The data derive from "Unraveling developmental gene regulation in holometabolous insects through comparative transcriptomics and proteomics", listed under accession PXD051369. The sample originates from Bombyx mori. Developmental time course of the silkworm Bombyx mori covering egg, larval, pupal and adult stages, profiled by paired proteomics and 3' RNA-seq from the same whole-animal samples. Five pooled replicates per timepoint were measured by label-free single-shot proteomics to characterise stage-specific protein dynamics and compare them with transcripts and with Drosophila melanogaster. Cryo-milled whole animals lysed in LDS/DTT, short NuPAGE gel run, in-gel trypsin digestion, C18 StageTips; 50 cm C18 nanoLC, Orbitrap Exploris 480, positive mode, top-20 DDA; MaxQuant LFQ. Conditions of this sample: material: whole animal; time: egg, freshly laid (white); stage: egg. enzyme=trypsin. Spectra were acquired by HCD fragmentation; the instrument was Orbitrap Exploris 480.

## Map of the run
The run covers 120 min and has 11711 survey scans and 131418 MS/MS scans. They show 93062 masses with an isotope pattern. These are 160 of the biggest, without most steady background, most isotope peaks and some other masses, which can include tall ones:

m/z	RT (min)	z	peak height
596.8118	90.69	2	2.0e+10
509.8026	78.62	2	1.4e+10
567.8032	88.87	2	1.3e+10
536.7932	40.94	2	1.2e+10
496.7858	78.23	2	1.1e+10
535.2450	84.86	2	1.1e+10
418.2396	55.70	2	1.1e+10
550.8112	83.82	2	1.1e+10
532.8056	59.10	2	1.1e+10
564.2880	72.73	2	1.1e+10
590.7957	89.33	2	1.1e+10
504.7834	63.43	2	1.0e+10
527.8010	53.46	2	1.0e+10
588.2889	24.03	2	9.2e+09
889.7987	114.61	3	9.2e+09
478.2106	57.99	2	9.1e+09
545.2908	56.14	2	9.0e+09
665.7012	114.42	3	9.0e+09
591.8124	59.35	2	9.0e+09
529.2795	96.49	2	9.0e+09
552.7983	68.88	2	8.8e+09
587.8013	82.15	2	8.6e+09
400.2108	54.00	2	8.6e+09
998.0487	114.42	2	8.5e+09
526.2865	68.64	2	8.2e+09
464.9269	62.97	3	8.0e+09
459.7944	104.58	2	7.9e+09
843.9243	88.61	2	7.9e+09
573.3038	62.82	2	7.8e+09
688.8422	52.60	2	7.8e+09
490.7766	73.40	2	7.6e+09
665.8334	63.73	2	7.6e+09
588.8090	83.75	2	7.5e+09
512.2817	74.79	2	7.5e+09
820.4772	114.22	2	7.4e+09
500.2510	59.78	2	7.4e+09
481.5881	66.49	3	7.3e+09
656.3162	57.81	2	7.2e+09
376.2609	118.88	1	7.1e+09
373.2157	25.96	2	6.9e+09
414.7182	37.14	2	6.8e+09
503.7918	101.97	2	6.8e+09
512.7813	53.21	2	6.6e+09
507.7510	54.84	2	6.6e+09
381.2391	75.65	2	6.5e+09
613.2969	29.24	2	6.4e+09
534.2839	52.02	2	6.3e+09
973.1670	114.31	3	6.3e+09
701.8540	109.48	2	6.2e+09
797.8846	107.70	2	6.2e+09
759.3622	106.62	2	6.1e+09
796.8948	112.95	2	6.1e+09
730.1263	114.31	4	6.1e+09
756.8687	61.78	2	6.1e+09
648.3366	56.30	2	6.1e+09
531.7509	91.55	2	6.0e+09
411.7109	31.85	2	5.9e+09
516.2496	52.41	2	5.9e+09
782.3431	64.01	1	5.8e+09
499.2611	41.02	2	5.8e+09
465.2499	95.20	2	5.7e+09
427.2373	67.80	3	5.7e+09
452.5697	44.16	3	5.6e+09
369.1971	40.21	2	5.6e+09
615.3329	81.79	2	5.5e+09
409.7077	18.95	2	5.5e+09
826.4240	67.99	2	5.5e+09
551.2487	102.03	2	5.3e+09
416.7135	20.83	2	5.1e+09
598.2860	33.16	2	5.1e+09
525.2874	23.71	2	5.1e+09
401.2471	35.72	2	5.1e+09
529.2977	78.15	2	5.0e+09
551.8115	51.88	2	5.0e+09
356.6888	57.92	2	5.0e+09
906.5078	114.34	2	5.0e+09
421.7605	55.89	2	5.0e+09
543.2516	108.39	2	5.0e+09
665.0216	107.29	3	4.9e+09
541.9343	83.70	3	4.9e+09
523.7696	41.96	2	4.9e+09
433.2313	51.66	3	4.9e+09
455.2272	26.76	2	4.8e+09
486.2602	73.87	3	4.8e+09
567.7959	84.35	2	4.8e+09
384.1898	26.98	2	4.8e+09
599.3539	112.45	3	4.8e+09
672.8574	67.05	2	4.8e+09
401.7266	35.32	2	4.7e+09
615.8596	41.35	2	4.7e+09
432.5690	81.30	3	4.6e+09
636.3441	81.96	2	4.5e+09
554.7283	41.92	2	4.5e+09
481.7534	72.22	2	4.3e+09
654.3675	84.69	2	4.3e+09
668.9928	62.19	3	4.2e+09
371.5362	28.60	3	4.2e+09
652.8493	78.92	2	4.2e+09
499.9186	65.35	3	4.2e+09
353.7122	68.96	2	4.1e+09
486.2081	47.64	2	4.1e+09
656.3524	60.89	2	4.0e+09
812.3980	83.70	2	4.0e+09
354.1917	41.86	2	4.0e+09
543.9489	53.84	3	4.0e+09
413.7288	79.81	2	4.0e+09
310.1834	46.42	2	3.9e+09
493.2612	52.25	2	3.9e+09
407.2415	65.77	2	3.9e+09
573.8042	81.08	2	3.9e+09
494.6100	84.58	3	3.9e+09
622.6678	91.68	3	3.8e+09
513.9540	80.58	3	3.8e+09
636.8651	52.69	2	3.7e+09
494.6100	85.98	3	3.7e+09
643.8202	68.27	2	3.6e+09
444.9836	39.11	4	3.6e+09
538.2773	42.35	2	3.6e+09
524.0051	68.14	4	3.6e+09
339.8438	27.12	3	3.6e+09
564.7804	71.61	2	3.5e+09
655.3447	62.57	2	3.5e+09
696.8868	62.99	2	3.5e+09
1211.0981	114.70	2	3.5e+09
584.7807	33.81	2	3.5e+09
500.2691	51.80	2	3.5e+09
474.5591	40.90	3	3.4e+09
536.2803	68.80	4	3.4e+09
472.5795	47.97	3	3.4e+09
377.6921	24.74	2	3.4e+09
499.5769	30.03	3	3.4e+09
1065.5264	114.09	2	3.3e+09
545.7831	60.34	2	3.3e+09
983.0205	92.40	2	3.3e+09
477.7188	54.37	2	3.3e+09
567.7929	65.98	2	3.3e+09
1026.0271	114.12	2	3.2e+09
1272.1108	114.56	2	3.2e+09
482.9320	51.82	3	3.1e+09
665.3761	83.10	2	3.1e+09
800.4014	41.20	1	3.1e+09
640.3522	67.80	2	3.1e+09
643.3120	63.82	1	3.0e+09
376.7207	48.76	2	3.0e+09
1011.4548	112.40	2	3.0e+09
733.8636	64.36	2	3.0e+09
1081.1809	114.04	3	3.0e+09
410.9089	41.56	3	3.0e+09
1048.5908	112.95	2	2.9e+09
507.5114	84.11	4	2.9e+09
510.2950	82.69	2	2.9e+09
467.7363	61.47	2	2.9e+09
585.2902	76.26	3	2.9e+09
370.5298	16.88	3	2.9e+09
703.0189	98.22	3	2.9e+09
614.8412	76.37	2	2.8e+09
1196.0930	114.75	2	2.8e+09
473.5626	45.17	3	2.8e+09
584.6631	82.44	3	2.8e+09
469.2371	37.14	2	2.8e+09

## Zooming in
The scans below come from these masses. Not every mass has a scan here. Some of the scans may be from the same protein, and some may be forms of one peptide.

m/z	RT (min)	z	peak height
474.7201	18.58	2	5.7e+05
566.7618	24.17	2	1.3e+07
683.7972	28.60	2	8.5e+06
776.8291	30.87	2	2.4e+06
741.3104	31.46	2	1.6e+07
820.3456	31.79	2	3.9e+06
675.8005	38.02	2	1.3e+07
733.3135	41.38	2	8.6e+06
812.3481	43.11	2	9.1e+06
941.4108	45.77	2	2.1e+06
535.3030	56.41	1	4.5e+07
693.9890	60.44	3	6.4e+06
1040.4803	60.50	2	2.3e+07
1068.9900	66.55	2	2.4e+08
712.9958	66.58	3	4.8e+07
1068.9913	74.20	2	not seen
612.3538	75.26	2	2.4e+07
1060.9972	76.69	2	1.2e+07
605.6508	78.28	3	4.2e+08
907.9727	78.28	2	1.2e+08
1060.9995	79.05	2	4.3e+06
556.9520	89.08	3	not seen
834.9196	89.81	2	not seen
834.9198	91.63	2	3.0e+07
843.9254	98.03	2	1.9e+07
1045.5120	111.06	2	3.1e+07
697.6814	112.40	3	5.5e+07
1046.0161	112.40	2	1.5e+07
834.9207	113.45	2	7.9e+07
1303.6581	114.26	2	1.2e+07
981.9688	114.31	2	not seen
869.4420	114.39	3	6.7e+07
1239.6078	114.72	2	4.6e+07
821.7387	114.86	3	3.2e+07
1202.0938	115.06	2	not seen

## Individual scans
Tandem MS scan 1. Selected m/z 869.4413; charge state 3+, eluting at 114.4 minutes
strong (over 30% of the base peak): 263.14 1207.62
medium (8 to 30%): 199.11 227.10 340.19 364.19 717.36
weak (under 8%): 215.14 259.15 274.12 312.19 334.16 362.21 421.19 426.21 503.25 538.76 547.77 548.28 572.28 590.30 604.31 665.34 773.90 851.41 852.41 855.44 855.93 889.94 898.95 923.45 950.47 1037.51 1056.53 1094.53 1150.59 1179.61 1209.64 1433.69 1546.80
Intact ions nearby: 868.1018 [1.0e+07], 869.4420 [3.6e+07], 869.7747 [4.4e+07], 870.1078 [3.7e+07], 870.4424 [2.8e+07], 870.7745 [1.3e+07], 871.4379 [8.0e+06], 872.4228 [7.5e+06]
Fragment assignments:
- 263.14: y2+
- 364.19: y3+
- 665.34: b6+
- 851.41: b8+
- 426.21: b8++
- 950.47: b9+
- 1037.51: b10+
- 1094.53: b11+
- 547.77: b11++
- 1207.62: b12+
- 604.31: b12++
- 717.36: b14++
- 1546.80: b15+
- 773.90: b15++
- 855.44: b16++
- 898.95: b17++
- 538.76: b11-H2O++
- 889.94: b17-H2O++
- 1056.53: b19-H2O++
- 199.11: internal TP
- 215.14: internal IT
- 227.10: internal PE
- 274.12: internal SW
- 312.19: internal ITP
- 334.16: internal WF
- 340.19: internal LPE
- 362.21: internal FIT
- 421.19: internal SWF
- 503.25: internal PEIY
Interpretation: K(+57.02)AVGHDGEVSGLPEIYSWFITPF
Probability: 0.35
Could also be: KAVGH(+57.02)DGEVSGLPEIYSWFITPF - 0.20; (+57.02)-KAVGHDGEVSGLPEIYSWFITPF - 0.15
The peaks do not settle the modification site.
From: a variant or close relative of Low molecular mass lipoprotein PBMHP-12 (P09335), if the peptide is right

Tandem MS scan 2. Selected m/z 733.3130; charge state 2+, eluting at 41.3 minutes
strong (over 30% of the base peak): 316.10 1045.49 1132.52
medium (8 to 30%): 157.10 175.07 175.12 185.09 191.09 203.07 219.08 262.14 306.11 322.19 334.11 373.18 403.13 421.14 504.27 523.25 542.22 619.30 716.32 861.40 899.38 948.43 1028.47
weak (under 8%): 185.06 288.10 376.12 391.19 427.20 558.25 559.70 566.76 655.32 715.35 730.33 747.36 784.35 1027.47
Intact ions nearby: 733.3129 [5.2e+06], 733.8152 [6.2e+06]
Fragment assignments:
- 262.14: y2+
- 391.19: y3+
- 504.27: y4+
- 619.30: y5+
- 747.36: y6+
- 861.40: y7+
- 948.43: y8+
- 1045.49: y9+
- 523.25: y9++
- 1132.52: y10+
- 566.76: y10++
- 203.07: b2+
- 334.11: b3+
- 421.14: b4+
- 373.18: y3-H2O+
- 730.33: y6-NH3+
- 1027.47: y9-H2O+
- 1028.47: y9-NH3+
- 558.25: y10-NH3++
- 185.06: b2-H2O+
- 316.10: b3-H2O+
- 403.13: b4-H2O+
- 175.07: a2+
- 306.11: a3+
- 157.10: internal SP-CO
- 185.09: internal SP
- 191.09: internal SM-CO
- 219.08: internal SM
- 427.20: internal PSNQ
- 542.22: internal PSNQD
Interpretation: DSMSPSNQDLEDK
Probability: 0.99
From: Low molecular mass lipoprotein PBMHP-12 (P09335)

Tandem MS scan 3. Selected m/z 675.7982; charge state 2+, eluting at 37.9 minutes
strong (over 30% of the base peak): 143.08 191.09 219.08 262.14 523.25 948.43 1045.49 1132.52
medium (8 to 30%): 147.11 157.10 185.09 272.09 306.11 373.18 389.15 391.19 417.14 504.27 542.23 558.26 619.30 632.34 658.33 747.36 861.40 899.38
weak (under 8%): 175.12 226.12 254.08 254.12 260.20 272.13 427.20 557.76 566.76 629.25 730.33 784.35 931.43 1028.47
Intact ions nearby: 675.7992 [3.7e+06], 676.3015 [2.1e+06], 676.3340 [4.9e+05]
Compared with scan 2, this peptide measures about 115.03 Da lighter. The peaks in common include scan 2's y5+, y6+, y7+, y8+, y9+, y9++, y10+ and y10++. Shifted by that mass: scan 2's b3+ to 219.08 (b2+ here), b4+ to 306.11 (b3+ here).
Fragment assignments:
- 147.11: y1+
- 262.14: y2+
- 391.19: y3+
- 504.27: y4+
- 619.30: y5+
- 747.36: y6+
- 861.40: y7+
- 948.43: y8+
- 1045.49: y9+
- 523.25: y9++
- 1132.52: y10+
- 566.76: y10++
- 219.08: b2+
- 306.11: b3+
- 373.18: y3-H2O+
- 730.33: y6-NH3+
- 1028.47: y9-NH3+
- 557.76: y10-H2O++
- 558.26: y10-NH3++
- 191.09: a2+
- 157.10: internal SP-CO
- 185.09: internal SP
- 254.12: internal SPS-H2O
- 272.13: internal SPS
- 427.20: internal PSNQ
- 542.23: internal PSNQD
Interpretation: SMSPSNQDLEDK
Probability: 0.99
From: Low molecular mass lipoprotein PBMHP-12 (P09335)

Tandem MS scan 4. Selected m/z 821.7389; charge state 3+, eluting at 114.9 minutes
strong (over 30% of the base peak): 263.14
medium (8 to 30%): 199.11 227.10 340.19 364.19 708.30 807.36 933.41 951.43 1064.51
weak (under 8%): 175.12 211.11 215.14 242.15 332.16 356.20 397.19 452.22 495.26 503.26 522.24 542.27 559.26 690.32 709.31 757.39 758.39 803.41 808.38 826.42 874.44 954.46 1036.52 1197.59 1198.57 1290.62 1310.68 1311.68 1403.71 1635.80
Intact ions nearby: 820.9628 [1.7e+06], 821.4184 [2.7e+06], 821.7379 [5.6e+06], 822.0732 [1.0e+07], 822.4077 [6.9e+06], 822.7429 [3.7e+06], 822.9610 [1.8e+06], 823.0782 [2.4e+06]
Fragment assignments:
- 263.14: y2+
- 364.19: y3+
- 522.24: b5+
- 708.30: b7+
- 807.36: b8+
- 951.43: b10+
- 1064.51: b11+
- 1290.62: b13+
- 1403.71: b14+
- 933.41: b10-H2O+
- 1635.80: b16-H2O+
- 242.15: a3+
- 1036.52: a11+
- 199.11: internal TP
- 215.14: internal IT
- 227.10: internal PE
- 340.19: internal LPE
- 503.26: internal PEIY
Interpretation: (+42.01)-AVGHDGEVSGLPEIYSWFITPF
Probability: 0.35
From: a variant or close relative of Low molecular mass lipoprotein PBMHP-12 (P09335), if the peptide is right

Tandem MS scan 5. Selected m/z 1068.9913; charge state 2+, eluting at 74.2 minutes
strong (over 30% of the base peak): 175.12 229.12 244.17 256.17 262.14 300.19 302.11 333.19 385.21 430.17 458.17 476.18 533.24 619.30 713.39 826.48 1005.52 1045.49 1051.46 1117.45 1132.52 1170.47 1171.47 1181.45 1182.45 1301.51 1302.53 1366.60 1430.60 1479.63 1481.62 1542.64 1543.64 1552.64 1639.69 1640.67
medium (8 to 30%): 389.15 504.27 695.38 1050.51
Relative to scan 2, this peptide measures about 671.36 Da heavier. Recurring here: scan 2's y2+, y4+, y5+, y9+ and y10+.
Fragment assignments:
- 262.14: y2+
- 504.27: y4+
- 619.30: y5+
- 1045.49: y9+
- 1132.52: y10+
- 1366.60: y12+
- 1481.62: y13+
- 1552.64: y14+
- 1639.69: y15+
- 256.17: b3+
- 385.21: b4+
Interpretation: GVVELSADSM(+15.99)SPSNQDLEDK
Probability: 0.99
From: Low molecular mass lipoprotein PBMHP-12 (P09335)

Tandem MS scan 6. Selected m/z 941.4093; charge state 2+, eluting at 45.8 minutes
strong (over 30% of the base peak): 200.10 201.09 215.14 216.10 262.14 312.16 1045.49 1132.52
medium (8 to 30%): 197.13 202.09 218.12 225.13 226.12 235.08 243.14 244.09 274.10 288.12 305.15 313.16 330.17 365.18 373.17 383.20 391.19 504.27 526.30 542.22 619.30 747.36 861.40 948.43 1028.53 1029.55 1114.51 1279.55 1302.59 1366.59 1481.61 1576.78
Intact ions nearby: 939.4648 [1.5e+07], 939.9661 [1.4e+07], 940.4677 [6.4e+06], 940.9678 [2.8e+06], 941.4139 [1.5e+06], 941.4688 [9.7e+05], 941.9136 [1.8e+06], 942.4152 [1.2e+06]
Relative to scan 5, this peptide measures about 255.16 Da lighter. Shared peaks include that scan's y2+, y4+, y5+, y9+, y10+, y12+ and y13+.
Fragment assignments:
- 262.14: y2+
- 391.19: y3+
- 504.27: y4+
- 619.30: y5+
- 747.36: y6+
- 861.40: y7+
- 948.43: y8+
- 1045.49: y9+
- 1132.52: y10+
- 1279.55: y11+
- 1366.59: y12+
- 1481.61: y13+
- 243.14: b2+
- 330.17: b3+
- 373.17: y3-H2O+
- 1114.51: y10-H2O+
- 1302.59: y12-CH4SO+
- 225.13: b2-H2O+
- 312.16: b3-H2O+
- 383.20: b4-H2O+
- 215.14: a2+
- 216.10: internal QD-CO
- 235.08: internal SM(+15.99)
- 244.09: internal QD
- 274.10: internal SAD
- 542.22: internal PSNQD
Interpretation: ELSADSM(+15.99)SPSNQDLEDK
Probability: 0.99
From: Low molecular mass lipoprotein PBMHP-12 (P09335)

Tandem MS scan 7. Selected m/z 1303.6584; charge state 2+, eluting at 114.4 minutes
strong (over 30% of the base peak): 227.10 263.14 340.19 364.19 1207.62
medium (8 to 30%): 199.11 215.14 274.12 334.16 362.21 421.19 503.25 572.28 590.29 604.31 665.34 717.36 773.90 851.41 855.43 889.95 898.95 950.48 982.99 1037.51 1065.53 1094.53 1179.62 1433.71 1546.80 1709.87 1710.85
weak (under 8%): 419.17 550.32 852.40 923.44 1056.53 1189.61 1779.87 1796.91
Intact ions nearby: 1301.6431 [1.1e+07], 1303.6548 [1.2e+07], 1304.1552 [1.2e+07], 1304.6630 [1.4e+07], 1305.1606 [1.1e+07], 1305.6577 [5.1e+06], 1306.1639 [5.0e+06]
Fragment assignments:
- 263.14: y2+
- 364.19: y3+
- 550.32: b5+
- 665.34: b6+
- 851.41: b8+
- 950.48: b9+
- 1037.51: b10+
- 1094.53: b11+
- 1207.62: b12+
- 604.31: b12++
- 1433.71: b14+
- 717.36: b14++
- 1546.80: b15+
- 773.90: b15++
- 1709.87: b16+
- 855.43: b16++
- 1796.91: b17+
- 898.95: b17++
- 1065.53: b19++
- 1189.61: b12-H2O+
- 1779.87: b17-NH3+
- 889.95: b17-H2O++
- 982.99: b18-H2O++
- 1056.53: b19-H2O++
- 1179.62: a12+
- 199.11: internal TP
- 215.14: internal IT
- 227.10: internal PE
- 274.12: internal SW
- 334.16: internal WF
- 340.19: internal LPE
- 362.21: internal FIT
- 421.19: internal SWF
- 503.25: internal PEIY
Interpretation: K(+57.02)AVGHDGEVSGLPEIYSWFITPF
Probability: 0.40
Could also be: KAVGH(+57.02)DGEVSGLPEIYSWFITPF - 0.25
The peaks do not settle the modification site.
From: a variant or close relative of Low molecular mass lipoprotein PBMHP-12 (P09335), if the peptide is right

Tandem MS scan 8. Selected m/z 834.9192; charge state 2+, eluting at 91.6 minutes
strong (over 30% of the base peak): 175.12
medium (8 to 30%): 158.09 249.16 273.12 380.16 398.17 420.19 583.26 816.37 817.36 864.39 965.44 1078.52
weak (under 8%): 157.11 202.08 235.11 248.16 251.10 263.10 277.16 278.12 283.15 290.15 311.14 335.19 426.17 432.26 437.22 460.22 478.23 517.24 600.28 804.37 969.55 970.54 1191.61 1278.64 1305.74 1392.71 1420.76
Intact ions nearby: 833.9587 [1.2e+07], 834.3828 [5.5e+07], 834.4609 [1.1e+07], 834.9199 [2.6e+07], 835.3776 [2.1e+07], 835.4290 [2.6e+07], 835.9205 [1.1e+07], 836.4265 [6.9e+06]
Fragment assignments:
- 175.12: y1+
- 432.26: y4+
- 864.39: y8+
- 965.44: y9+
- 1078.52: y10+
- 1191.61: y11+
- 1278.64: y12+
- 277.16: b2+
- 478.23: b4+
- 157.11: y1-H2O+
- 158.09: y1-NH3+
- 460.22: b4-H2O+
- 249.16: a2+
- 202.08: internal NS
- 278.12: internal YN
Interpretation: LYNSILTGDYD(-18.01)SAVR
Probability: 0.45
Could also be: LYNSILTGD(-18.01)YDSAVR - 0.45
The peaks do not settle the modification site.
From: Low molecular mass lipoprotein PBMHP-12 (P09335) (or a close relative)

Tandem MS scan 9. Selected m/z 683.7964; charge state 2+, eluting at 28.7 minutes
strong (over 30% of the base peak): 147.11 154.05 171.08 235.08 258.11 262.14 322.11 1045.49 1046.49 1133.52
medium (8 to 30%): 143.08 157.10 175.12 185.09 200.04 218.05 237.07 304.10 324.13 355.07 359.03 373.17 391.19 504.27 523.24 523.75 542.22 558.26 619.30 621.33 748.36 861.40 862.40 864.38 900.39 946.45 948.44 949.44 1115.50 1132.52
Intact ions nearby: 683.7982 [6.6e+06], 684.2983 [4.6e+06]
Against scan 3, this peptide measures about 16.00 Da heavier. Recurring here: scan 3's y3+, y4+, y5+, y7+, y8+, y9+, y9++ and y10+. Shifted by that mass: that scan's b2+ to 235.08, b3+ to 322.11.
Fragment assignments:
- 147.11: y1+
- 262.14: y2+
- 391.19: y3+
- 504.27: y4+
- 619.30: y5+
- 861.40: y7+
- 948.44: y8+
- 1045.49: y9+
- 523.24: y9++
- 1132.52: y10+
- 235.08: b2+
- 322.11: b3+
- 373.17: y3-H2O+
- 1115.50: y10-NH3+
- 171.08: b2-CH4SO+
- 258.11: b3-CH4SO+
- 304.10: b3-H2O+
- 542.22: internal PSNQD
Interpretation: SM(+15.99)SPSNQDLEDK
Probability: 0.99
From: Low molecular mass lipoprotein PBMHP-12 (P09335)

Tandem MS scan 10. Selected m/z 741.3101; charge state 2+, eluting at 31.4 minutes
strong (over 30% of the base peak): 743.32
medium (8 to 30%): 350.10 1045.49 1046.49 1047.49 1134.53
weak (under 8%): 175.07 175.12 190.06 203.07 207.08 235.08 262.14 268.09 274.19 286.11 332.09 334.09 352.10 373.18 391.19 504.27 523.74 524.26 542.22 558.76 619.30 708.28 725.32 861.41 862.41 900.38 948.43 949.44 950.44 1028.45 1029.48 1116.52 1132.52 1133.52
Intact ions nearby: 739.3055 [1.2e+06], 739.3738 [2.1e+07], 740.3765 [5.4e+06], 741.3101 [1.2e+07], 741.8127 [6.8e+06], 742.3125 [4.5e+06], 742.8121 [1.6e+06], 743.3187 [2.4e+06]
Compared with scan 2, the neutral mass is about 15.99 Da heavier. Recurring here: that scan's b2+, y2+, y3+, y4+, y5+, y8+, y9+ and y10+. Shifted by that mass: that scan's b3+ to 350.10.
Fragment assignments:
- 262.14: y2+
- 391.19: y3+
- 504.27: y4+
- 619.30: y5+
- 948.43: y8+
- 1045.49: y9+
- 1132.52: y10+
- 203.07: b2+
- 350.10: b3+
- 373.18: y3-H2O+
- 1028.45: y9-NH3+
- 286.11: b3-CH4SO+
- 332.09: b3-H2O+
- 175.07: a2+
- 542.22: internal PSNQD
Interpretation: DSM(+15.99)SPSNQDLEDK
Probability: 0.99
From: Low molecular mass lipoprotein PBMHP-12 (P09335)

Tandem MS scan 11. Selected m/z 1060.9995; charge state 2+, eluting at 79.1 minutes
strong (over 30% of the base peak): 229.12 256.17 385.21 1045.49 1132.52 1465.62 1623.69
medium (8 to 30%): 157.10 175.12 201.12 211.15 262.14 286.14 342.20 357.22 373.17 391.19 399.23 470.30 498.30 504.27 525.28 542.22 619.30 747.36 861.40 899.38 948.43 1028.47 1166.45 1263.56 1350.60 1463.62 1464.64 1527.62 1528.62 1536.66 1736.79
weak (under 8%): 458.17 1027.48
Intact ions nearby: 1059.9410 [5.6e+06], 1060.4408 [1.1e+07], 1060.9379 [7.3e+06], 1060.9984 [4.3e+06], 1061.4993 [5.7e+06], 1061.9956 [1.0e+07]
Against scan 5, the neutral mass is about 15.98 Da lighter. Recurring here: that scan's b3+, b4+, y2+, y4+, y5+, y9+ and y10+. Shifted by that mass: scan 5's y12+ to 1350.60, y13+ to 1465.62, y14+ to 1536.66, y15+ to 1623.69.
Fragment assignments:
- 262.14: y2+
- 391.19: y3+
- 504.27: y4+
- 619.30: y5+
- 747.36: y6+
- 861.40: y7+
- 948.43: y8+
- 1045.49: y9+
- 1132.52: y10+
- 1263.56: y11+
- 1350.60: y12+
- 1465.62: y13+
- 1536.66: y14+
- 1623.69: y15+
- 157.10: b2+
- 256.17: b3+
- 385.21: b4+
- 498.30: b5+
- 373.17: y3-H2O+
- 1027.48: y9-H2O+
- 1028.47: y9-NH3+
- 357.22: a4+
- 470.30: a5+
- 201.12: internal LS
- 229.12: internal VE
- 342.20: internal VEL
- 542.22: internal PSNQD
Interpretation: GVVELSADSMSPSNQDLEDK
Probability: 0.90
From: Low molecular mass lipoprotein PBMHP-12 (P09335)

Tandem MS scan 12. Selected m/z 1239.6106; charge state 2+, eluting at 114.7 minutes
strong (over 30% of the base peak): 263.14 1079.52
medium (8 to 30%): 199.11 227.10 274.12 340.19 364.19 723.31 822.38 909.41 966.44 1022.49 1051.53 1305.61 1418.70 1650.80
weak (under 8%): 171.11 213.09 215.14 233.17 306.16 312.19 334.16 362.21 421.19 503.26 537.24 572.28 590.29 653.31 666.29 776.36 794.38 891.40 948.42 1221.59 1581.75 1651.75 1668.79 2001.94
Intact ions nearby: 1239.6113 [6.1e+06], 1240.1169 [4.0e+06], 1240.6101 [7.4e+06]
Fragment assignments:
- 263.14: y2+
- 364.19: y3+
- 171.11: b2+
- 537.24: b5+
- 723.31: b7+
- 822.38: b8+
- 909.41: b9+
- 966.44: b10+
- 1079.52: b11+
- 1305.61: b13+
- 653.31: b13++
- 1418.70: b14+
- 1581.75: b15+
- 1668.79: b16+
- 2001.94: b18+
- 891.40: b9-H2O+
- 948.42: b10-H2O+
- 1650.80: b16-H2O+
- 794.38: a8+
- 1051.53: a11+
- 199.11: internal TP
- 215.14: internal IT
- 227.10: internal PE
- 274.12: internal SW
- 306.16: internal WF-CO
- 312.19: internal ITP
- 334.16: internal WF
- 340.19: internal LPE
- 362.21: internal FIT
- 421.19: internal SWF
- 503.26: internal PEIY
- 590.29: internal PEIYS
- 776.36: internal PEIYSW
Interpretation: AVGH(+57.02)DGEVSGLPEIYSWFITPF
Probability: 0.55
Could also be: AVGHD(+57.02)GEVSGLPEIYSWFITPF - 0.10
The peaks do not settle the modification site.
From: a variant or close relative of Low molecular mass lipoprotein PBMHP-12 (P09335), if the peptide is right

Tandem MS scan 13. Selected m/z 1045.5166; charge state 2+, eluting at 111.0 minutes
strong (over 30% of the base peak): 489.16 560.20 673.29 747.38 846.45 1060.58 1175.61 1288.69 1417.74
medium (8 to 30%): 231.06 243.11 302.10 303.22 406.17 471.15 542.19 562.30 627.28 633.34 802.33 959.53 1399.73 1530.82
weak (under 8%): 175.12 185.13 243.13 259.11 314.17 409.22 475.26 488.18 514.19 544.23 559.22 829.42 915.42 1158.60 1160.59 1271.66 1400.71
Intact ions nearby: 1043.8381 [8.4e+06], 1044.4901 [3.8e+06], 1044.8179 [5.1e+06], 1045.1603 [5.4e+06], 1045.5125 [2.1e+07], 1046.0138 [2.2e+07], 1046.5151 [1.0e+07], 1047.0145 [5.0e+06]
Fragment assignments:
- 303.22: y2+
- 475.26: y4+
- 562.30: y5+
- 633.34: y6+
- 747.38: y7+
- 846.45: y8+
- 959.53: y9+
- 1060.58: y10+
- 1175.61: y11+
- 1288.69: y12+
- 1417.74: y13+
- 1530.82: y14+
- 489.16: b4+
- 560.20: b5+
- 673.29: b6+
- 802.33: b7+
- 915.42: b8+
- 829.42: y8-NH3+
- 1271.66: y12-NH3+
- 1399.73: y13-H2O+
- 1400.71: y13-NH3+
- 259.11: b2-H2O+
- 471.15: b4-H2O+
- 542.19: b5-H2O+
- 185.13: internal AL
- 243.13: internal LE
- 314.17: internal ALE
Interpretation: EFN(-17.03)DALELDTIVNASGDRK
Probability: 0.70
From: a variant or close relative of Low molecular mass lipoprotein PBMHP-12 (P09335), if the peptide is right

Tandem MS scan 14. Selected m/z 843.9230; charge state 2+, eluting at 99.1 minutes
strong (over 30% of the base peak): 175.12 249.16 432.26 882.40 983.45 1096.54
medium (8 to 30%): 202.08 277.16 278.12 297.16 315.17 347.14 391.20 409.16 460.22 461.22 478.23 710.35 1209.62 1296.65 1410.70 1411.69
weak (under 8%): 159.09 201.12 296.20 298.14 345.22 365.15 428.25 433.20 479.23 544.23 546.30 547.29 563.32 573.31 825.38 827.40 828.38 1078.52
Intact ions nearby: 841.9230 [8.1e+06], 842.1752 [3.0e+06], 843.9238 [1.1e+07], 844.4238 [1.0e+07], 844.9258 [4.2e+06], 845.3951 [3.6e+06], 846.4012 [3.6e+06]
Fragment assignments:
- 175.12: y1+
- 345.22: y3+
- 432.26: y4+
- 547.29: y5+
- 710.35: y6+
- 825.38: y7+
- 882.40: y8+
- 983.45: y9+
- 1096.54: y10+
- 1209.62: y11+
- 1296.65: y12+
- 1410.70: y13+
- 277.16: b2+
- 391.20: b3+
- 478.23: b4+
- 1078.52: y10-H2O+
- 460.22: b4-H2O+
- 573.31: b5-H2O+
- 249.16: a2+
- 201.12: internal SI
- 202.08: internal NS
- 278.12: internal YN
- 297.16: internal NSI-H2O
- 315.17: internal NSI
- 347.14: internal YNS-H2O
- 365.15: internal YNS
- 428.25: internal NSIL
Interpretation: LYNSILTGDYDSAVR
Probability: 0.99
From: Low molecular mass lipoprotein PBMHP-12 (P09335) (or a close relative)

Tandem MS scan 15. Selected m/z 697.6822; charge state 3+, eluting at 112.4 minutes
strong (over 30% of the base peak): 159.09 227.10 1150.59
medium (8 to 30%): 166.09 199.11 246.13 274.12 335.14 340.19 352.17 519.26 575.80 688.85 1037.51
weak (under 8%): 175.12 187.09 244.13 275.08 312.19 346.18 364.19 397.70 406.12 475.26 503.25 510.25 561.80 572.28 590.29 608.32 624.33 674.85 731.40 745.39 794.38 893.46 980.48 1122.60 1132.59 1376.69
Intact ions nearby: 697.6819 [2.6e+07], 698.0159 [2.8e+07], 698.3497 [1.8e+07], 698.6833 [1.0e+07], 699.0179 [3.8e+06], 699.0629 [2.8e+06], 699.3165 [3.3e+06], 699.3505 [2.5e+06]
Fragment assignments:
- 166.09: y1+
- 352.17: y2+
- 608.32: b6+
- 794.38: b8+
- 397.70: b8++
- 893.46: b9+
- 980.48: b10+
- 1037.51: b11+
- 519.26: b11++
- 1150.59: b12+
- 575.80: b12++
- 624.33: b13++
- 1376.69: b14+
- 688.85: b14++
- 745.39: b15++
- 510.25: b11-H2O++
- 1132.59: b12-H2O+
- 1122.60: a12+
- 199.11: internal PE-CO
- 227.10: internal PE
- 244.13: internal VSG
- 246.13: internal SW-CO
- 274.12: internal SW
- 340.19: internal LPE
- 346.18: internal IYS-H2O
- 364.19: internal IYS
- 503.25: internal PEIY
- 590.29: internal PEIYS
- 159.09: W immonium
Interpretation: KAVGHDGEVSGLPEIYSWF
Probability: 0.99
From: a variant or close relative of Low molecular mass lipoprotein PBMHP-12 (P09335)

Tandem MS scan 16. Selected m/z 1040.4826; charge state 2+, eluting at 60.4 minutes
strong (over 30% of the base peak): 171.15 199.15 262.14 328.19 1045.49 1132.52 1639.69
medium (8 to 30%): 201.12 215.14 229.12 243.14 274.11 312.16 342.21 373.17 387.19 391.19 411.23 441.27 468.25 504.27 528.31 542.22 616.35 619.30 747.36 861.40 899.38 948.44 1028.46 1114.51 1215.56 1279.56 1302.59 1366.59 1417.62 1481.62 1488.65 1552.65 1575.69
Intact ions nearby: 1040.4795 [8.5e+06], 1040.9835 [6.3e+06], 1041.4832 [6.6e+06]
Against scan 5, the neutral mass is about 57.02 Da lighter. Shared peaks include that scan's y2+, y4+, y5+, y9+, y12+, y13+, y14+ and y15+. Shifted by that mass: scan 5's b3+ to 199.15 (b2+ here), b4+ to 328.19 (b3+ here).
Fragment assignments:
- 262.14: y2+
- 391.19: y3+
- 504.27: y4+
- 619.30: y5+
- 747.36: y6+
- 861.40: y7+
- 1045.49: y9+
- 1279.56: y11+
- 1366.59: y12+
- 1481.62: y13+
- 1552.65: y14+
- 1639.69: y15+
- 199.15: b2+
- 328.19: b3+
- 441.27: b4+
- 528.31: b5+
- 948.44: b9+
- 1132.52: b11+
- 373.17: y3-H2O+
- 1028.46: y9-NH3+
- 1215.56: y11-CH4SO+
- 1302.59: y12-CH4SO+
- 1417.62: y13-CH4SO+
- 1488.65: y14-CH4SO+
- 1575.69: y15-CH4SO+
- 171.15: a2+
- 201.12: internal LS
- 215.14: internal EL-CO
- 229.12: internal VE
- 243.14: internal EL
- 274.11: internal SAD
- 342.21: internal VEL
- 387.19: internal LSAD
- 542.22: internal PSNQD
Interpretation: VVELSADSM(+15.99)SPSNQDLEDK
Probability: 0.99
From: Low molecular mass lipoprotein PBMHP-12 (P09335)

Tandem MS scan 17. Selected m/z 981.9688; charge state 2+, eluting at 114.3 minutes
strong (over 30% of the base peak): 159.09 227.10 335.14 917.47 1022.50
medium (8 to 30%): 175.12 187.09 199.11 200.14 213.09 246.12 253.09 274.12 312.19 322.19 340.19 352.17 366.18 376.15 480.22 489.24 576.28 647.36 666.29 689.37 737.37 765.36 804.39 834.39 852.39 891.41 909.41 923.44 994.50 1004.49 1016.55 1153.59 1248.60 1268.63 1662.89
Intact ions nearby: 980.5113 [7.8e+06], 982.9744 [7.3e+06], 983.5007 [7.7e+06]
Relative to scan 15, the neutral mass is about 128.10 Da lighter. Shared peaks include scan 15's y2+. Shifted by that mass: that scan's b6+ to 480.22 (b5+ here), b8+ to 666.29 (b7+ here), b9+ to 765.36 (b8+ here), b10+ to 852.39 (b9+ here), b11+ to 909.41 (b10+ here).
Fragment assignments:
- 352.17: y2+
- 480.22: b5+
- 666.29: b7+
- 765.36: b8+
- 852.39: b9+
- 909.41: b10+
- 1022.50: b11+
- 1248.60: b13+
- 923.44: y7-H2O+
- 834.39: b9-H2O+
- 891.41: b10-H2O+
- 1004.49: b11-H2O+
- 200.14: a3+
- 737.37: a8+
- 994.50: a11+
- 199.11: internal PE-CO
- 227.10: internal PE
- 246.12: internal SW-CO
- 253.09: internal HD
- 274.12: internal SW
- 340.19: internal LPE
- 159.09: W immonium
Interpretation: AVGHDGEVSGLPEIYSWF
Probability: 0.90
From: a variant or close relative of Low molecular mass lipoprotein PBMHP-12 (P09335)

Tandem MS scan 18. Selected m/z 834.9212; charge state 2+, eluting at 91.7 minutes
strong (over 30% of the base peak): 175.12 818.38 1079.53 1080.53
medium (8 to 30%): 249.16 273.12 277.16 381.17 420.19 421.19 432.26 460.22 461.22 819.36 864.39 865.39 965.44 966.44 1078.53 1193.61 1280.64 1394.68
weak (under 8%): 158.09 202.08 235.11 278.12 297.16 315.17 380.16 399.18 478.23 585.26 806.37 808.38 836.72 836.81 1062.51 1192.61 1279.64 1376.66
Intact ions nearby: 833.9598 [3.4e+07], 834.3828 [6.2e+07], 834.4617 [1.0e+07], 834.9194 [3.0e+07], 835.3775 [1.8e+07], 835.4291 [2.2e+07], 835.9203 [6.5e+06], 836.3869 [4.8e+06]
Fragment assignments:
- 175.12: y1+
- 432.26: y4+
- 864.39: y8+
- 965.44: y9+
- 1078.53: y10+
- 277.16: b2+
- 478.23: b4+
- 158.09: y1-NH3+
- 460.22: b4-H2O+
- 249.16: a2+
- 297.16: internal NSI-H2O
- 315.17: internal NSI
Interpretation: LYNSILTGD(-18.01)YDSAVR
Probability: 0.45
Could also be: LYNSILTGDYD(-18.01)SAVR - 0.45
The peaks do not settle the modification site.
From: Low molecular mass lipoprotein PBMHP-12 (P09335) (or a close relative)

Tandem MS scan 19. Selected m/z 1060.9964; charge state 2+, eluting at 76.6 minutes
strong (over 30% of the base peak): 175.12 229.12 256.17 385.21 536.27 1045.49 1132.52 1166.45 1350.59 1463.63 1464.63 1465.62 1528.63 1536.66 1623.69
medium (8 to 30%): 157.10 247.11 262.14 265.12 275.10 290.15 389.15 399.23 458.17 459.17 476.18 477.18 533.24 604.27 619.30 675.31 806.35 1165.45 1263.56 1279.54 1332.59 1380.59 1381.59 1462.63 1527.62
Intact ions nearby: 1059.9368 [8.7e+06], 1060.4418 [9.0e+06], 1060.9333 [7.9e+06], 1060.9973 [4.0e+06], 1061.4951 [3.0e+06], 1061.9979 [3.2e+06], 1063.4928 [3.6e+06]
Same precursor as scan 11, but 2 min earlier. The peaks in common include scan 11's y5+, y9+, y10+, y11+, y12+, y13+, y14+ and y15+.
Fragment assignments:
- 262.14: y2+
- 619.30: y5+
- 1045.49: y9+
- 1132.52: y10+
- 1263.56: y11+
- 1350.59: y12+
- 1465.62: y13+
- 1536.66: y14+
- 1623.69: y15+
- 157.10: b2+
- 256.17: b3+
- 385.21: b4+
- 1332.59: y12-H2O+
- 229.12: internal VE
Interpretation: GVVELSADSMSPSNQDLEDK
Probability: 0.99
From: Low molecular mass lipoprotein PBMHP-12 (P09335)

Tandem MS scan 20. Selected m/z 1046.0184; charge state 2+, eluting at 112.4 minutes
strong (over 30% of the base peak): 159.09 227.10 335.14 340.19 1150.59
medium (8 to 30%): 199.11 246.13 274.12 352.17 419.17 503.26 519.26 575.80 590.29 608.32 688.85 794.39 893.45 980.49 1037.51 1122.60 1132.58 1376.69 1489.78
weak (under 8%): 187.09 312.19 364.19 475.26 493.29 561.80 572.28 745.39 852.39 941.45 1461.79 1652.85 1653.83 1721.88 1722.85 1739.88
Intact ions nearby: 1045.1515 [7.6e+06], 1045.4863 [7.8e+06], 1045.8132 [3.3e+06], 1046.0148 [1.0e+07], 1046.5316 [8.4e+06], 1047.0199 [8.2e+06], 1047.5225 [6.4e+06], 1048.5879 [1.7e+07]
Same neutral mass as scan 15, in a different charge state and at about the same time. Shared peaks include that scan's b11+, b11++, b12+, b12++, b14+, b14++, b15++ and y2+.
Fragment assignments:
- 352.17: y2+
- 941.45: y7+
- 493.29: b5+
- 608.32: b6+
- 794.39: b8+
- 893.45: b9+
- 980.49: b10+
- 1037.51: b11+
- 519.26: b11++
- 1150.59: b12+
- 575.80: b12++
- 1376.69: b14+
- 688.85: b14++
- 1489.78: b15+
- 745.39: b15++
- 1652.85: b16+
- 1739.88: b17+
- 1132.58: b12-H2O+
- 1721.88: b17-H2O+
- 1722.85: b17-NH3+
- 1122.60: a12+
- 1461.79: a15+
- 199.11: internal PE-CO
- 227.10: internal PE
- 246.13: internal SW-CO
- 274.12: internal SW
- 340.19: internal LPE
- 364.19: internal IYS
- 503.26: internal PEIY
- 590.29: internal PEIYS
- 159.09: W immonium
Interpretation: KAVGHDGEVSGLPEIYSWF
Probability: 0.99
From: a variant or close relative of Low molecular mass lipoprotein PBMHP-12 (P09335)

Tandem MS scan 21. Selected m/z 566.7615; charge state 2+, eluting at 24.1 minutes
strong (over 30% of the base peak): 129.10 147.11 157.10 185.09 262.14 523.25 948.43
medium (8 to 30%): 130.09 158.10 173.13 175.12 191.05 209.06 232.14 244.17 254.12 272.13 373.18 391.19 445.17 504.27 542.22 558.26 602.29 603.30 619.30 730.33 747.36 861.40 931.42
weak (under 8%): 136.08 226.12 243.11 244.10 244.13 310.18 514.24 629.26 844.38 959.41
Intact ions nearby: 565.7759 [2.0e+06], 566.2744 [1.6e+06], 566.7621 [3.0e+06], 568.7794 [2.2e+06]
Relative to scan 3, the neutral mass is about 218.07 Da lighter. Shared peaks include scan 3's y2+, y3+, y4+, y5+, y6+, y7+, y8+ and y9++.
Fragment assignments:
- 147.11: y1+
- 262.14: y2+
- 391.19: y3+
- 504.27: y4+
- 619.30: y5+
- 747.36: y6+
- 861.40: y7+
- 948.43: y8+
- 523.25: y9++
- 185.09: b2+
- 272.13: b3+
- 514.24: b5+
- 629.26: b6+
- 129.10: y1-H2O+
- 130.09: y1-NH3+
- 373.18: y3-H2O+
- 730.33: y6-NH3+
- 844.38: y7-NH3+
- 931.42: y8-NH3+
- 254.12: b3-H2O+
- 157.10: a2+
- 244.13: a3+
- 243.11: internal NQ
- 244.10: internal QD
- 445.17: internal SNQD
- 542.22: internal PSNQD
- 158.10: a2+ iso1
Interpretation: SPSNQDLEDK
Probability: 0.99
From: Low molecular mass lipoprotein PBMHP-12 (P09335)

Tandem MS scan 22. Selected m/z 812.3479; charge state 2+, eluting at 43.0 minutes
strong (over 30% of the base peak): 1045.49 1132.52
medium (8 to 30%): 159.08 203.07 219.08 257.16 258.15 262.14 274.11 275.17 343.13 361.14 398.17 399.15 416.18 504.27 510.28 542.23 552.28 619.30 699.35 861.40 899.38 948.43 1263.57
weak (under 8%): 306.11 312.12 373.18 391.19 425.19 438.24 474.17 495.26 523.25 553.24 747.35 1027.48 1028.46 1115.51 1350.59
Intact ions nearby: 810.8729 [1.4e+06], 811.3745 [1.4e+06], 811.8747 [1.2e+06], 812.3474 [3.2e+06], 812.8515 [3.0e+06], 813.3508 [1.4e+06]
Relative to scan 2, the neutral mass is about 158.07 Da heavier. Shared peaks include that scan's y4+, y5+, y6+, y7+, y8+, y9+, y9++ and y10+. Moved by the same mass: scan 2's b2+ to 361.14 (b4+ here).
Fragment assignments:
- 262.14: y2+
- 391.19: y3+
- 504.27: y4+
- 619.30: y5+
- 747.35: y6+
- 861.40: y7+
- 948.43: y8+
- 1045.49: y9+
- 523.25: y9++
- 1132.52: y10+
- 1263.57: y11+
- 1350.59: y12+
- 159.08: b2+
- 274.11: b3+
- 361.14: b4+
- 373.18: y3-H2O+
- 1027.48: y9-H2O+
- 1028.46: y9-NH3+
- 1115.51: y10-NH3+
- 343.13: b4-H2O+
- 474.17: b5-H2O+
- 203.07: internal DS
- 219.08: internal SM
- 306.11: internal SMS
- 542.23: internal PSNQD
Interpretation: SADSMSPSNQDLEDK
Probability: 0.99
From: Low molecular mass lipoprotein PBMHP-12 (P09335)

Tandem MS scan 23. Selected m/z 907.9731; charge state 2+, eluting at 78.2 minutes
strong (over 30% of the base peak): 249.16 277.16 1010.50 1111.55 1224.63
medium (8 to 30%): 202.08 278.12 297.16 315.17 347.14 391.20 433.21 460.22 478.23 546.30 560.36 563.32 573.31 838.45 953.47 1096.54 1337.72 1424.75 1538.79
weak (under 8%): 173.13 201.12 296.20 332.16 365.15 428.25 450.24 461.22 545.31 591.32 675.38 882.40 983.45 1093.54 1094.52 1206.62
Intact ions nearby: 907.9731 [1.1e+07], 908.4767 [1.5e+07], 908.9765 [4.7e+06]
Against scan 14, this peptide measures about 128.10 Da heavier. Shared peaks include that scan's b2+, b3+ and b4+. Moved by the same mass: that scan's y4+ to 560.36 (y5+ here), y5+ to 675.38 (y6+ here), y6+ to 838.45 (y7+ here), y7+ to 953.47 (y8+ here), y8+ to 1010.50 (y9+ here).
Fragment assignments:
- 560.36: y5+
- 675.38: y6+
- 838.45: y7+
- 953.47: y8+
- 1010.50: y9+
- 1111.55: y10+
- 1224.63: y11+
- 1337.72: y12+
- 1424.75: y13+
- 1538.79: y14+
- 277.16: b2+
- 391.20: b3+
- 478.23: b4+
- 591.32: b5+
- 1093.54: y10-H2O+
- 1094.52: y10-NH3+
- 1206.62: y11-H2O+
- 460.22: b4-H2O+
- 573.31: b5-H2O+
- 249.16: a2+
- 450.24: a4+
- 563.32: a5+
- 173.13: internal SI-CO
- 201.12: internal SI
- 202.08: internal NS
- 278.12: internal YN
- 297.16: internal NSI-H2O
- 315.17: internal NSI
- 347.14: internal YNS-H2O
- 365.15: internal YNS
- 428.25: internal NSIL
Interpretation: LYNSILTGDYDSAVRK
Probability: 0.99
From: Low molecular mass lipoprotein PBMHP-12 (P09335)

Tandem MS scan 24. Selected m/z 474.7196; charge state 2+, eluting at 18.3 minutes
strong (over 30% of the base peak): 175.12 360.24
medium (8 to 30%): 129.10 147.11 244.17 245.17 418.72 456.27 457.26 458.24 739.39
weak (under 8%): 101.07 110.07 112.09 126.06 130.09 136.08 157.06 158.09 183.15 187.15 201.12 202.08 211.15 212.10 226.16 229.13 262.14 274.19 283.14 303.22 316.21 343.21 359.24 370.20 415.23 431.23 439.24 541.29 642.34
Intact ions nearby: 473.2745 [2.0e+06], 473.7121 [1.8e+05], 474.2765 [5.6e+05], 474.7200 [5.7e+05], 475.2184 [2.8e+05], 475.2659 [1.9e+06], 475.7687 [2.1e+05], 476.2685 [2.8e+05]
Fragment assignments:
- 147.11: y1+
- 262.14: y2+
- 202.08: b2+
- 129.10: y1-H2O+
- 130.09: y1-NH3+
- 101.07: Q immonium
Interpretation: SNQDLEDK
Probability: 0.30
From: Low molecular mass lipoprotein PBMHP-12 (P09335), if the peptide is right

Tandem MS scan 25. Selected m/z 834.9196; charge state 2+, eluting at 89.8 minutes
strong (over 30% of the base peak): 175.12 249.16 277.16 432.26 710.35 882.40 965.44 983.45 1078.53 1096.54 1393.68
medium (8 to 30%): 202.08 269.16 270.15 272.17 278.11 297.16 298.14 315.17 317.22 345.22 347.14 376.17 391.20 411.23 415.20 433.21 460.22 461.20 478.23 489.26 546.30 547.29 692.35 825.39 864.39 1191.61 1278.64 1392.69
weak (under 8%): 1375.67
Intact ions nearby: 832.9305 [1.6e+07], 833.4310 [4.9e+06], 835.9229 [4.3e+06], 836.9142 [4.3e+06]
Relative to scan 14, this peptide measures about 18.01 Da lighter. The peaks in common include scan 14's b3+, b4+, y1+, y4+, y5+, y6+, y7+ and y8+. Moved by the same mass: that scan's y9+ to 965.44, y10+ to 1078.53, y11+ to 1191.61, y12+ to 1278.64, y13+ to 1392.69.
Fragment assignments:
- 175.12: y1+
- 432.26: y4+
- 547.29: y5+
- 710.35: y6+
- 825.39: y7+
- 882.40: y8+
- 965.44: y9+
- 1078.53: y10+
- 1191.61: y11+
- 1278.64: y12+
- 1392.69: y13+
- 277.16: b2+
- 391.20: b3+
- 478.23: b4+
- 692.35: y6-H2O+
- 864.39: y8-H2O+
- 1375.67: y13-NH3+
- 460.22: b4-H2O+
- 461.20: b4-NH3+
- 249.16: a2+
- 202.08: internal NS
- 278.11: internal YN
- 297.16: internal NSI-H2O
- 315.17: internal NSI
Interpretation: LYNSILT(-18.01)GDYDSAVR
Probability: 0.80
Could also be: LYNSILTGD(-18.01)YDSAVR - 0.05
The peaks do not settle the modification site.
From: Low molecular mass lipoprotein PBMHP-12 (P09335) (or a close relative)

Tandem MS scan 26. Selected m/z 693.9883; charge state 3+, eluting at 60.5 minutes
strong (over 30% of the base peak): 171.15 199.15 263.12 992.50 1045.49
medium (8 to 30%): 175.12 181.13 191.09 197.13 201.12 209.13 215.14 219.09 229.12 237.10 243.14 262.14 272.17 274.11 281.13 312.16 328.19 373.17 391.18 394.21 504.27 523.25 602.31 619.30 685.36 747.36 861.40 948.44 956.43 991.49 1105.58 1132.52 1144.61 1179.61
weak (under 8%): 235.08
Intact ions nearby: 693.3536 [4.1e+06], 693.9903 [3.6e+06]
The same neutral mass as scan 16, in a different charge state and at about the same time. Shared peaks include scan 16's b11+, y2+, y3+, y4+, y5+, y6+, y7+ and y9+.
Fragment assignments:
- 262.14: y2+
- 391.18: y3+
- 504.27: y4+
- 619.30: y5+
- 747.36: y6+
- 861.40: y7+
- 1045.49: y9+
- 523.25: y9++
- 199.15: b2+
- 328.19: b3+
- 948.44: b9+
- 1132.52: b11+
- 373.17: y3-H2O+
- 181.13: b2-H2O+
- 171.15: a2+
- 201.12: internal LS
- 215.14: internal EL-CO
- 229.12: internal VE
- 235.08: internal SM(+15.99)
- 243.14: internal EL
- 274.11: internal SAD
Interpretation: VVELSADSM(+15.99)SPSNQDLEDK
Probability: 0.99
From: Low molecular mass lipoprotein PBMHP-12 (P09335)

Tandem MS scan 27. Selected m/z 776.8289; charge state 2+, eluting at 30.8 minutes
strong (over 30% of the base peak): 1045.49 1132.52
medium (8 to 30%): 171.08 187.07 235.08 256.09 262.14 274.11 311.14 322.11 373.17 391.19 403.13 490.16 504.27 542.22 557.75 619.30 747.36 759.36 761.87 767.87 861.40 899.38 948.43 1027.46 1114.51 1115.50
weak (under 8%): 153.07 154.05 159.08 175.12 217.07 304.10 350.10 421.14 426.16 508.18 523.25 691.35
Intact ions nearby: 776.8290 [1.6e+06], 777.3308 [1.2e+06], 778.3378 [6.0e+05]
Against scan 10, the neutral mass is about 71.04 Da heavier. Shared peaks include scan 10's y2+, y3+, y4+, y5+, y8+, y9+ and y10+. Moved by the same mass: that scan's b2+ to 274.11 (b3+ here), b3+ to 421.14 (b4+ here).
Fragment assignments:
- 262.14: y2+
- 391.19: y3+
- 504.27: y4+
- 619.30: y5+
- 747.36: y6+
- 861.40: y7+
- 948.43: y8+
- 1045.49: y9+
- 523.25: y9++
- 1132.52: y10+
- 187.07: b2+
- 274.11: b3+
- 421.14: b4+
- 508.18: b5+
- 373.17: y3-H2O+
- 1114.51: y10-H2O+
- 1115.50: y10-NH3+
- 557.75: y10-H2O++
- 256.09: b3-H2O+
- 403.13: b4-H2O+
- 490.16: b5-H2O+
- 159.08: a2+
- 217.07: internal SM(+15.99)-H2O
- 235.08: internal SM(+15.99)
- 304.10: internal SM(+15.99)S-H2O
- 322.11: internal SM(+15.99)S
- 350.10: internal DSM(+15.99)
- 542.22: internal PSNQD
Interpretation: ADSM(+15.99)SPSNQDLEDK
Probability: 0.99
From: Low molecular mass lipoprotein PBMHP-12 (P09335)

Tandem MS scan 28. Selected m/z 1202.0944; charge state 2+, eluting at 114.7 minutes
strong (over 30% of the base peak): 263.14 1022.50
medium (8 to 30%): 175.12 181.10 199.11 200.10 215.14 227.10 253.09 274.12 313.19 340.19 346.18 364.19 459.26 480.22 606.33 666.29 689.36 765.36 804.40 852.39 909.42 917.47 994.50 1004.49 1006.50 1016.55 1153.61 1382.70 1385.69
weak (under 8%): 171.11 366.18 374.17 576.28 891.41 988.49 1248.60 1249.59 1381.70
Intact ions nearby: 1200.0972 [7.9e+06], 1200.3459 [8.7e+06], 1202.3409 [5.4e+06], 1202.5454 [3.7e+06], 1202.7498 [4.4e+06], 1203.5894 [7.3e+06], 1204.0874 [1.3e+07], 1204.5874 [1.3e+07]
Fragment assignments:
- 263.14: y2+
- 346.18: y3+
- 459.26: y4+
- 606.33: y5+
- 1381.70: y11+
- 171.11: b2+
- 480.22: b5+
- 666.29: b7+
- 765.36: b8+
- 852.39: b9+
- 909.42: b10+
- 1022.50: b11+
- 1248.60: b13+
- 891.41: b10-H2O+
- 1004.49: b11-H2O+
- 994.50: a11+
- 181.10: internal T(-18.01)P
- 199.11: internal PE-CO
- 227.10: internal PE
- 253.09: internal HD
- 274.12: internal SW
- 340.19: internal LPE
- 364.19: internal IYS
- 1382.70: y11+ iso1
Interpretation: AVGHDGEVSGLPEIYSWFIT(-18.01)PF
Probability: 0.45
Could also be: AVGHDGEVSGLPEIYS(-18.01)WFITPF - 0.25
The peaks do not settle the modification site.
From: a variant or close relative of Low molecular mass lipoprotein PBMHP-12 (P09335), if the peptide is right

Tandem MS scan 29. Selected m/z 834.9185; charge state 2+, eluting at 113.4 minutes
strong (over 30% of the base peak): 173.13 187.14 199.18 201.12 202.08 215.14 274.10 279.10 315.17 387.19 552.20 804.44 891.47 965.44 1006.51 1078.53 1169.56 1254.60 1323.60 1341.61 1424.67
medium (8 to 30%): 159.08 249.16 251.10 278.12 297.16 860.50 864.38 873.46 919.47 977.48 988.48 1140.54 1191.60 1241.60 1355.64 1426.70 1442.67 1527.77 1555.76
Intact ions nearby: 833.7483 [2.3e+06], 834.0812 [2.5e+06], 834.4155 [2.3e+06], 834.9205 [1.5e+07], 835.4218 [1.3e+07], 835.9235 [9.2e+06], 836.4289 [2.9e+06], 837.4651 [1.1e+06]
Fragment assignments:
- 864.38: y8+
- 965.44: y9+
- 1078.53: y10+
- 1191.60: y11+
- 1555.76: y14+
- 977.48: b9+
- 1140.54: b10+
- 249.16: a2+
Interpretation: LYNSILTGDYD(-18.01)SAVR
Probability: 0.35
Could also be: LYNSILTGD(-18.01)YDSAVR - 0.30; LYNSILTGDYDS(-18.01)AVR - 0.20
The peaks do not settle the modification site.
From: Low molecular mass lipoprotein PBMHP-12 (P09335) (or a close relative)

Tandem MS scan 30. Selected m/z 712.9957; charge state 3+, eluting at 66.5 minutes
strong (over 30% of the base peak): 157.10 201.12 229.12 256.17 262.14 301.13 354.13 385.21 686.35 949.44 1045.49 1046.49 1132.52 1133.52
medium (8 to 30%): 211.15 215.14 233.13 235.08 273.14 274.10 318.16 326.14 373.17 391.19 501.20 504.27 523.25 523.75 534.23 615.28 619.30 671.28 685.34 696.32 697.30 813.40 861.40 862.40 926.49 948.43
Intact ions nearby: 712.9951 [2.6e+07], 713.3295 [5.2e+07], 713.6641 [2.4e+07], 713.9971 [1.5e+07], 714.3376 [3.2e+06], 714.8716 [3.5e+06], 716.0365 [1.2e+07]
Same neutral mass as scan 5, in a different charge state, but 8 min earlier. The peaks in common include that scan's b3+, b4+, y2+, y4+, y5+, y9+ and y10+.
Fragment assignments:
- 262.14: y2+
- 391.19: y3+
- 504.27: y4+
- 619.30: y5+
- 861.40: y7+
- 948.43: y8+
- 1045.49: y9+
- 523.25: y9++
- 1132.52: y10+
- 157.10: b2+
- 256.17: b3+
- 385.21: b4+
- 373.17: y3-H2O+
- 274.10: internal SAD
- 862.40: y7+ iso1
- 949.44: y8+ iso1
Interpretation: GVVELSADSM(+15.99)SPSNQDLEDK
Probability: 0.99
From: Low molecular mass lipoprotein PBMHP-12 (P09335)

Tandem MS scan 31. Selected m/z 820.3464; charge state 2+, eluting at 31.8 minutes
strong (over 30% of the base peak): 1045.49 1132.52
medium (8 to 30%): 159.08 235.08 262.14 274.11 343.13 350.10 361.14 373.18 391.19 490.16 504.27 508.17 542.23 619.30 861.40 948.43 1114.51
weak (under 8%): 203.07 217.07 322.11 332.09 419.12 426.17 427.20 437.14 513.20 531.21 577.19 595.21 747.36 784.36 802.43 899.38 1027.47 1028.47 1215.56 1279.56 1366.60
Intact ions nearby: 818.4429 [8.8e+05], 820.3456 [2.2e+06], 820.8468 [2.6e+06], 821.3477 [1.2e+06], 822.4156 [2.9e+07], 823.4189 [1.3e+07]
Against scan 22, this peptide measures about 16.00 Da heavier. The peaks in common include scan 22's y3+, y4+, y5+, y6+, y7+, y8+, y9+ and y10+. Moved by the same mass: scan 22's y11+ to 1279.56, y12+ to 1366.60.
Fragment assignments:
- 262.14: y2+
- 391.19: y3+
- 504.27: y4+
- 619.30: y5+
- 747.36: y6+
- 861.40: y7+
- 948.43: y8+
- 1045.49: y9+
- 1132.52: y10+
- 1279.56: y11+
- 1366.60: y12+
- 159.08: b2+
- 274.11: b3+
- 361.14: b4+
- 508.17: b5+
- 595.21: b6+
- 373.18: y3-H2O+
- 1027.47: y9-H2O+
- 1028.47: y9-NH3+
- 1114.51: y10-H2O+
- 1215.56: y11-CH4SO+
- 343.13: b4-H2O+
- 490.16: b5-H2O+
- 531.21: b6-CH4SO+
- 577.19: b6-H2O+
- 203.07: internal DS
- 217.07: internal SM(+15.99)-H2O
- 235.08: internal SM(+15.99)
- 322.11: internal SM(+15.99)S
- 332.09: internal DSM(+15.99)-H2O
- 350.10: internal DSM(+15.99)
- 427.20: internal PSNQ
- 437.14: internal DSM(+15.99)S
Interpretation: SADSM(+15.99)SPSNQDLEDK
Probability: 0.99
From: Low molecular mass lipoprotein PBMHP-12 (P09335)

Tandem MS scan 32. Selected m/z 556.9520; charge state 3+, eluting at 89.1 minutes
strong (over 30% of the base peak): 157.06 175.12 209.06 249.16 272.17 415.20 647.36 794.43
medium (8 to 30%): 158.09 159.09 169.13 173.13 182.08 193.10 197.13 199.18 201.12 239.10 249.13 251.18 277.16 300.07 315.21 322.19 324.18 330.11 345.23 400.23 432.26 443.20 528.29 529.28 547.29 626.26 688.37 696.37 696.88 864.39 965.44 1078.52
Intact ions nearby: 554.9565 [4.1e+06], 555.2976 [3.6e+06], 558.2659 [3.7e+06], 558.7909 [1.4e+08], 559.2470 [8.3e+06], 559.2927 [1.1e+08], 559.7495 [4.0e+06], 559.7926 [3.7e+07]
Relative to scan 14, the neutral mass is about 18.00 Da lighter. Recurring here: that scan's b2+, y1+, y3+, y4+ and y5+. Shifted by that mass: scan 14's y8+ to 864.39, y9+ to 965.44, y10+ to 1078.52.
Fragment assignments:
- 175.12: y1+
- 345.23: y3+
- 432.26: y4+
- 547.29: y5+
- 864.39: y8+
- 965.44: y9+
- 1078.52: y10+
- 277.16: b2+
- 158.09: y1-NH3+
- 529.28: y5-H2O+
- 249.16: a2+
Interpretation: LYNSILTGD(-18.01)YDSAVR
Probability: 0.50
Could also be: LYNSILTGDYD(-18.01)SAVR - 0.25; LYNSILT(-18.01)GDYDSAVR - 0.10
The peaks do not settle the modification site.
From: Low molecular mass lipoprotein PBMHP-12 (P09335) (or a close relative)

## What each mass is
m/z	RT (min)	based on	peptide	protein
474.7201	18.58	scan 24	SNQDLEDK (only a guess)	Low molecular mass lipoprotein PBMHP-12 (P09335), if the peptide is right
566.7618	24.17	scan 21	SPSNQDLEDK	Low molecular mass lipoprotein PBMHP-12 (P09335)
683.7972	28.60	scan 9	SM(+15.99)SPSNQDLEDK	Low molecular mass lipoprotein PBMHP-12 (P09335)
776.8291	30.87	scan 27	ADSM(+15.99)SPSNQDLEDK	Low molecular mass lipoprotein PBMHP-12 (P09335)
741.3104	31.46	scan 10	DSM(+15.99)SPSNQDLEDK	Low molecular mass lipoprotein PBMHP-12 (P09335)
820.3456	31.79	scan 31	SADSM(+15.99)SPSNQDLEDK	Low molecular mass lipoprotein PBMHP-12 (P09335)
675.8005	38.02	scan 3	SMSPSNQDLEDK	Low molecular mass lipoprotein PBMHP-12 (P09335)
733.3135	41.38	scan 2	DSMSPSNQDLEDK	Low molecular mass lipoprotein PBMHP-12 (P09335)
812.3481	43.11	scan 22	SADSMSPSNQDLEDK	Low molecular mass lipoprotein PBMHP-12 (P09335)
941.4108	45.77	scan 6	ELSADSM(+15.99)SPSNQDLEDK	Low molecular mass lipoprotein PBMHP-12 (P09335)
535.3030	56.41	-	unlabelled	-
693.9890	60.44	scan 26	VVELSADSM(+15.99)SPSNQDLEDK	Low molecular mass lipoprotein PBMHP-12 (P09335)
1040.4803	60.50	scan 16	VVELSADSM(+15.99)SPSNQDLEDK	Low molecular mass lipoprotein PBMHP-12 (P09335)
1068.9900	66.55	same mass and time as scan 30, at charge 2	GVVELSADSM(+15.99)SPSNQDLEDK	Low molecular mass lipoprotein PBMHP-12 (P09335)
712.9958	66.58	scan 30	GVVELSADSM(+15.99)SPSNQDLEDK	Low molecular mass lipoprotein PBMHP-12 (P09335)
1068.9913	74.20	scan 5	GVVELSADSM(+15.99)SPSNQDLEDK	Low molecular mass lipoprotein PBMHP-12 (P09335)
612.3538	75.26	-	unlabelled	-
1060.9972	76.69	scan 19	GVVELSADSMSPSNQDLEDK	Low molecular mass lipoprotein PBMHP-12 (P09335)
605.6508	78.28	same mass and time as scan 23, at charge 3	LYNSILTGDYDSAVRK	Low molecular mass lipoprotein PBMHP-12 (P09335)
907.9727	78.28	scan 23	LYNSILTGDYDSAVRK	Low molecular mass lipoprotein PBMHP-12 (P09335)
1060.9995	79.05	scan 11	GVVELSADSMSPSNQDLEDK	Low molecular mass lipoprotein PBMHP-12 (P09335)
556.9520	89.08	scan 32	LYNSILTGD(-18.01)YDSAVR (site uncertain)	Low molecular mass lipoprotein PBMHP-12 (P09335) (or a close relative)
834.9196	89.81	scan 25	LYNSILT(-18.01)GDYDSAVR (site uncertain)	Low molecular mass lipoprotein PBMHP-12 (P09335) (or a close relative)
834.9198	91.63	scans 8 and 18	LYNSILTGDYD(-18.01)SAVR (site uncertain)	Low molecular mass lipoprotein PBMHP-12 (P09335) (or a close relative)
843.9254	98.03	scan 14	LYNSILTGDYDSAVR	Low molecular mass lipoprotein PBMHP-12 (P09335) (or a close relative)
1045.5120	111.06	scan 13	EFN(-17.03)DALELDTIVNASGDRK (uncertain)	a variant or close relative of Low molecular mass lipoprotein PBMHP-12 (P09335), if the peptide is right
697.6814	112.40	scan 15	KAVGHDGEVSGLPEIYSWF	a variant or close relative of Low molecular mass lipoprotein PBMHP-12 (P09335)
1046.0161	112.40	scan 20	KAVGHDGEVSGLPEIYSWF	a variant or close relative of Low molecular mass lipoprotein PBMHP-12 (P09335)
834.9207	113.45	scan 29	LYNSILTGDYD(-18.01)SAVR (site uncertain)	Low molecular mass lipoprotein PBMHP-12 (P09335) (or a close relative)
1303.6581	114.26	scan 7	K(+57.02)AVGHDGEVSGLPEIYSWFITPF (only a guess)	a variant or close relative of Low molecular mass lipoprotein PBMHP-12 (P09335), if the peptide is right
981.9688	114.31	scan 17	AVGHDGEVSGLPEIYSWF	a variant or close relative of Low molecular mass lipoprotein PBMHP-12 (P09335)
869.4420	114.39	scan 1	K(+57.02)AVGHDGEVSGLPEIYSWFITPF (only a guess)	a variant or close relative of Low molecular mass lipoprotein PBMHP-12 (P09335), if the peptide is right
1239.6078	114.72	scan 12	AVGH(+57.02)DGEVSGLPEIYSWFITPF (uncertain)	a variant or close relative of Low molecular mass lipoprotein PBMHP-12 (P09335), if the peptide is right
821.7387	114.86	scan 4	(+42.01)-AVGHDGEVSGLPEIYSWFITPF (only a guess)	a variant or close relative of Low molecular mass lipoprotein PBMHP-12 (P09335), if the peptide is right
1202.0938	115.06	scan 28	AVGHDGEVSGLPEIYSWFIT(-18.01)PF (only a guess)	a variant or close relative of Low molecular mass lipoprotein PBMHP-12 (P09335), if the peptide is right

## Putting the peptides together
- Scans 2, 3, 5, 6, 8, 9, 10, 11, 14, 15, 16, 17, 18, 19, 20, 21, 22, 23, 25, 26, 27, 29, 30, 31 and 32: 12 peptides of Low molecular mass lipoprotein PBMHP-12 (P09335) or of its close relatives. Scans 1, 4, 7, 12, 13, 24 and 28 may belong here too.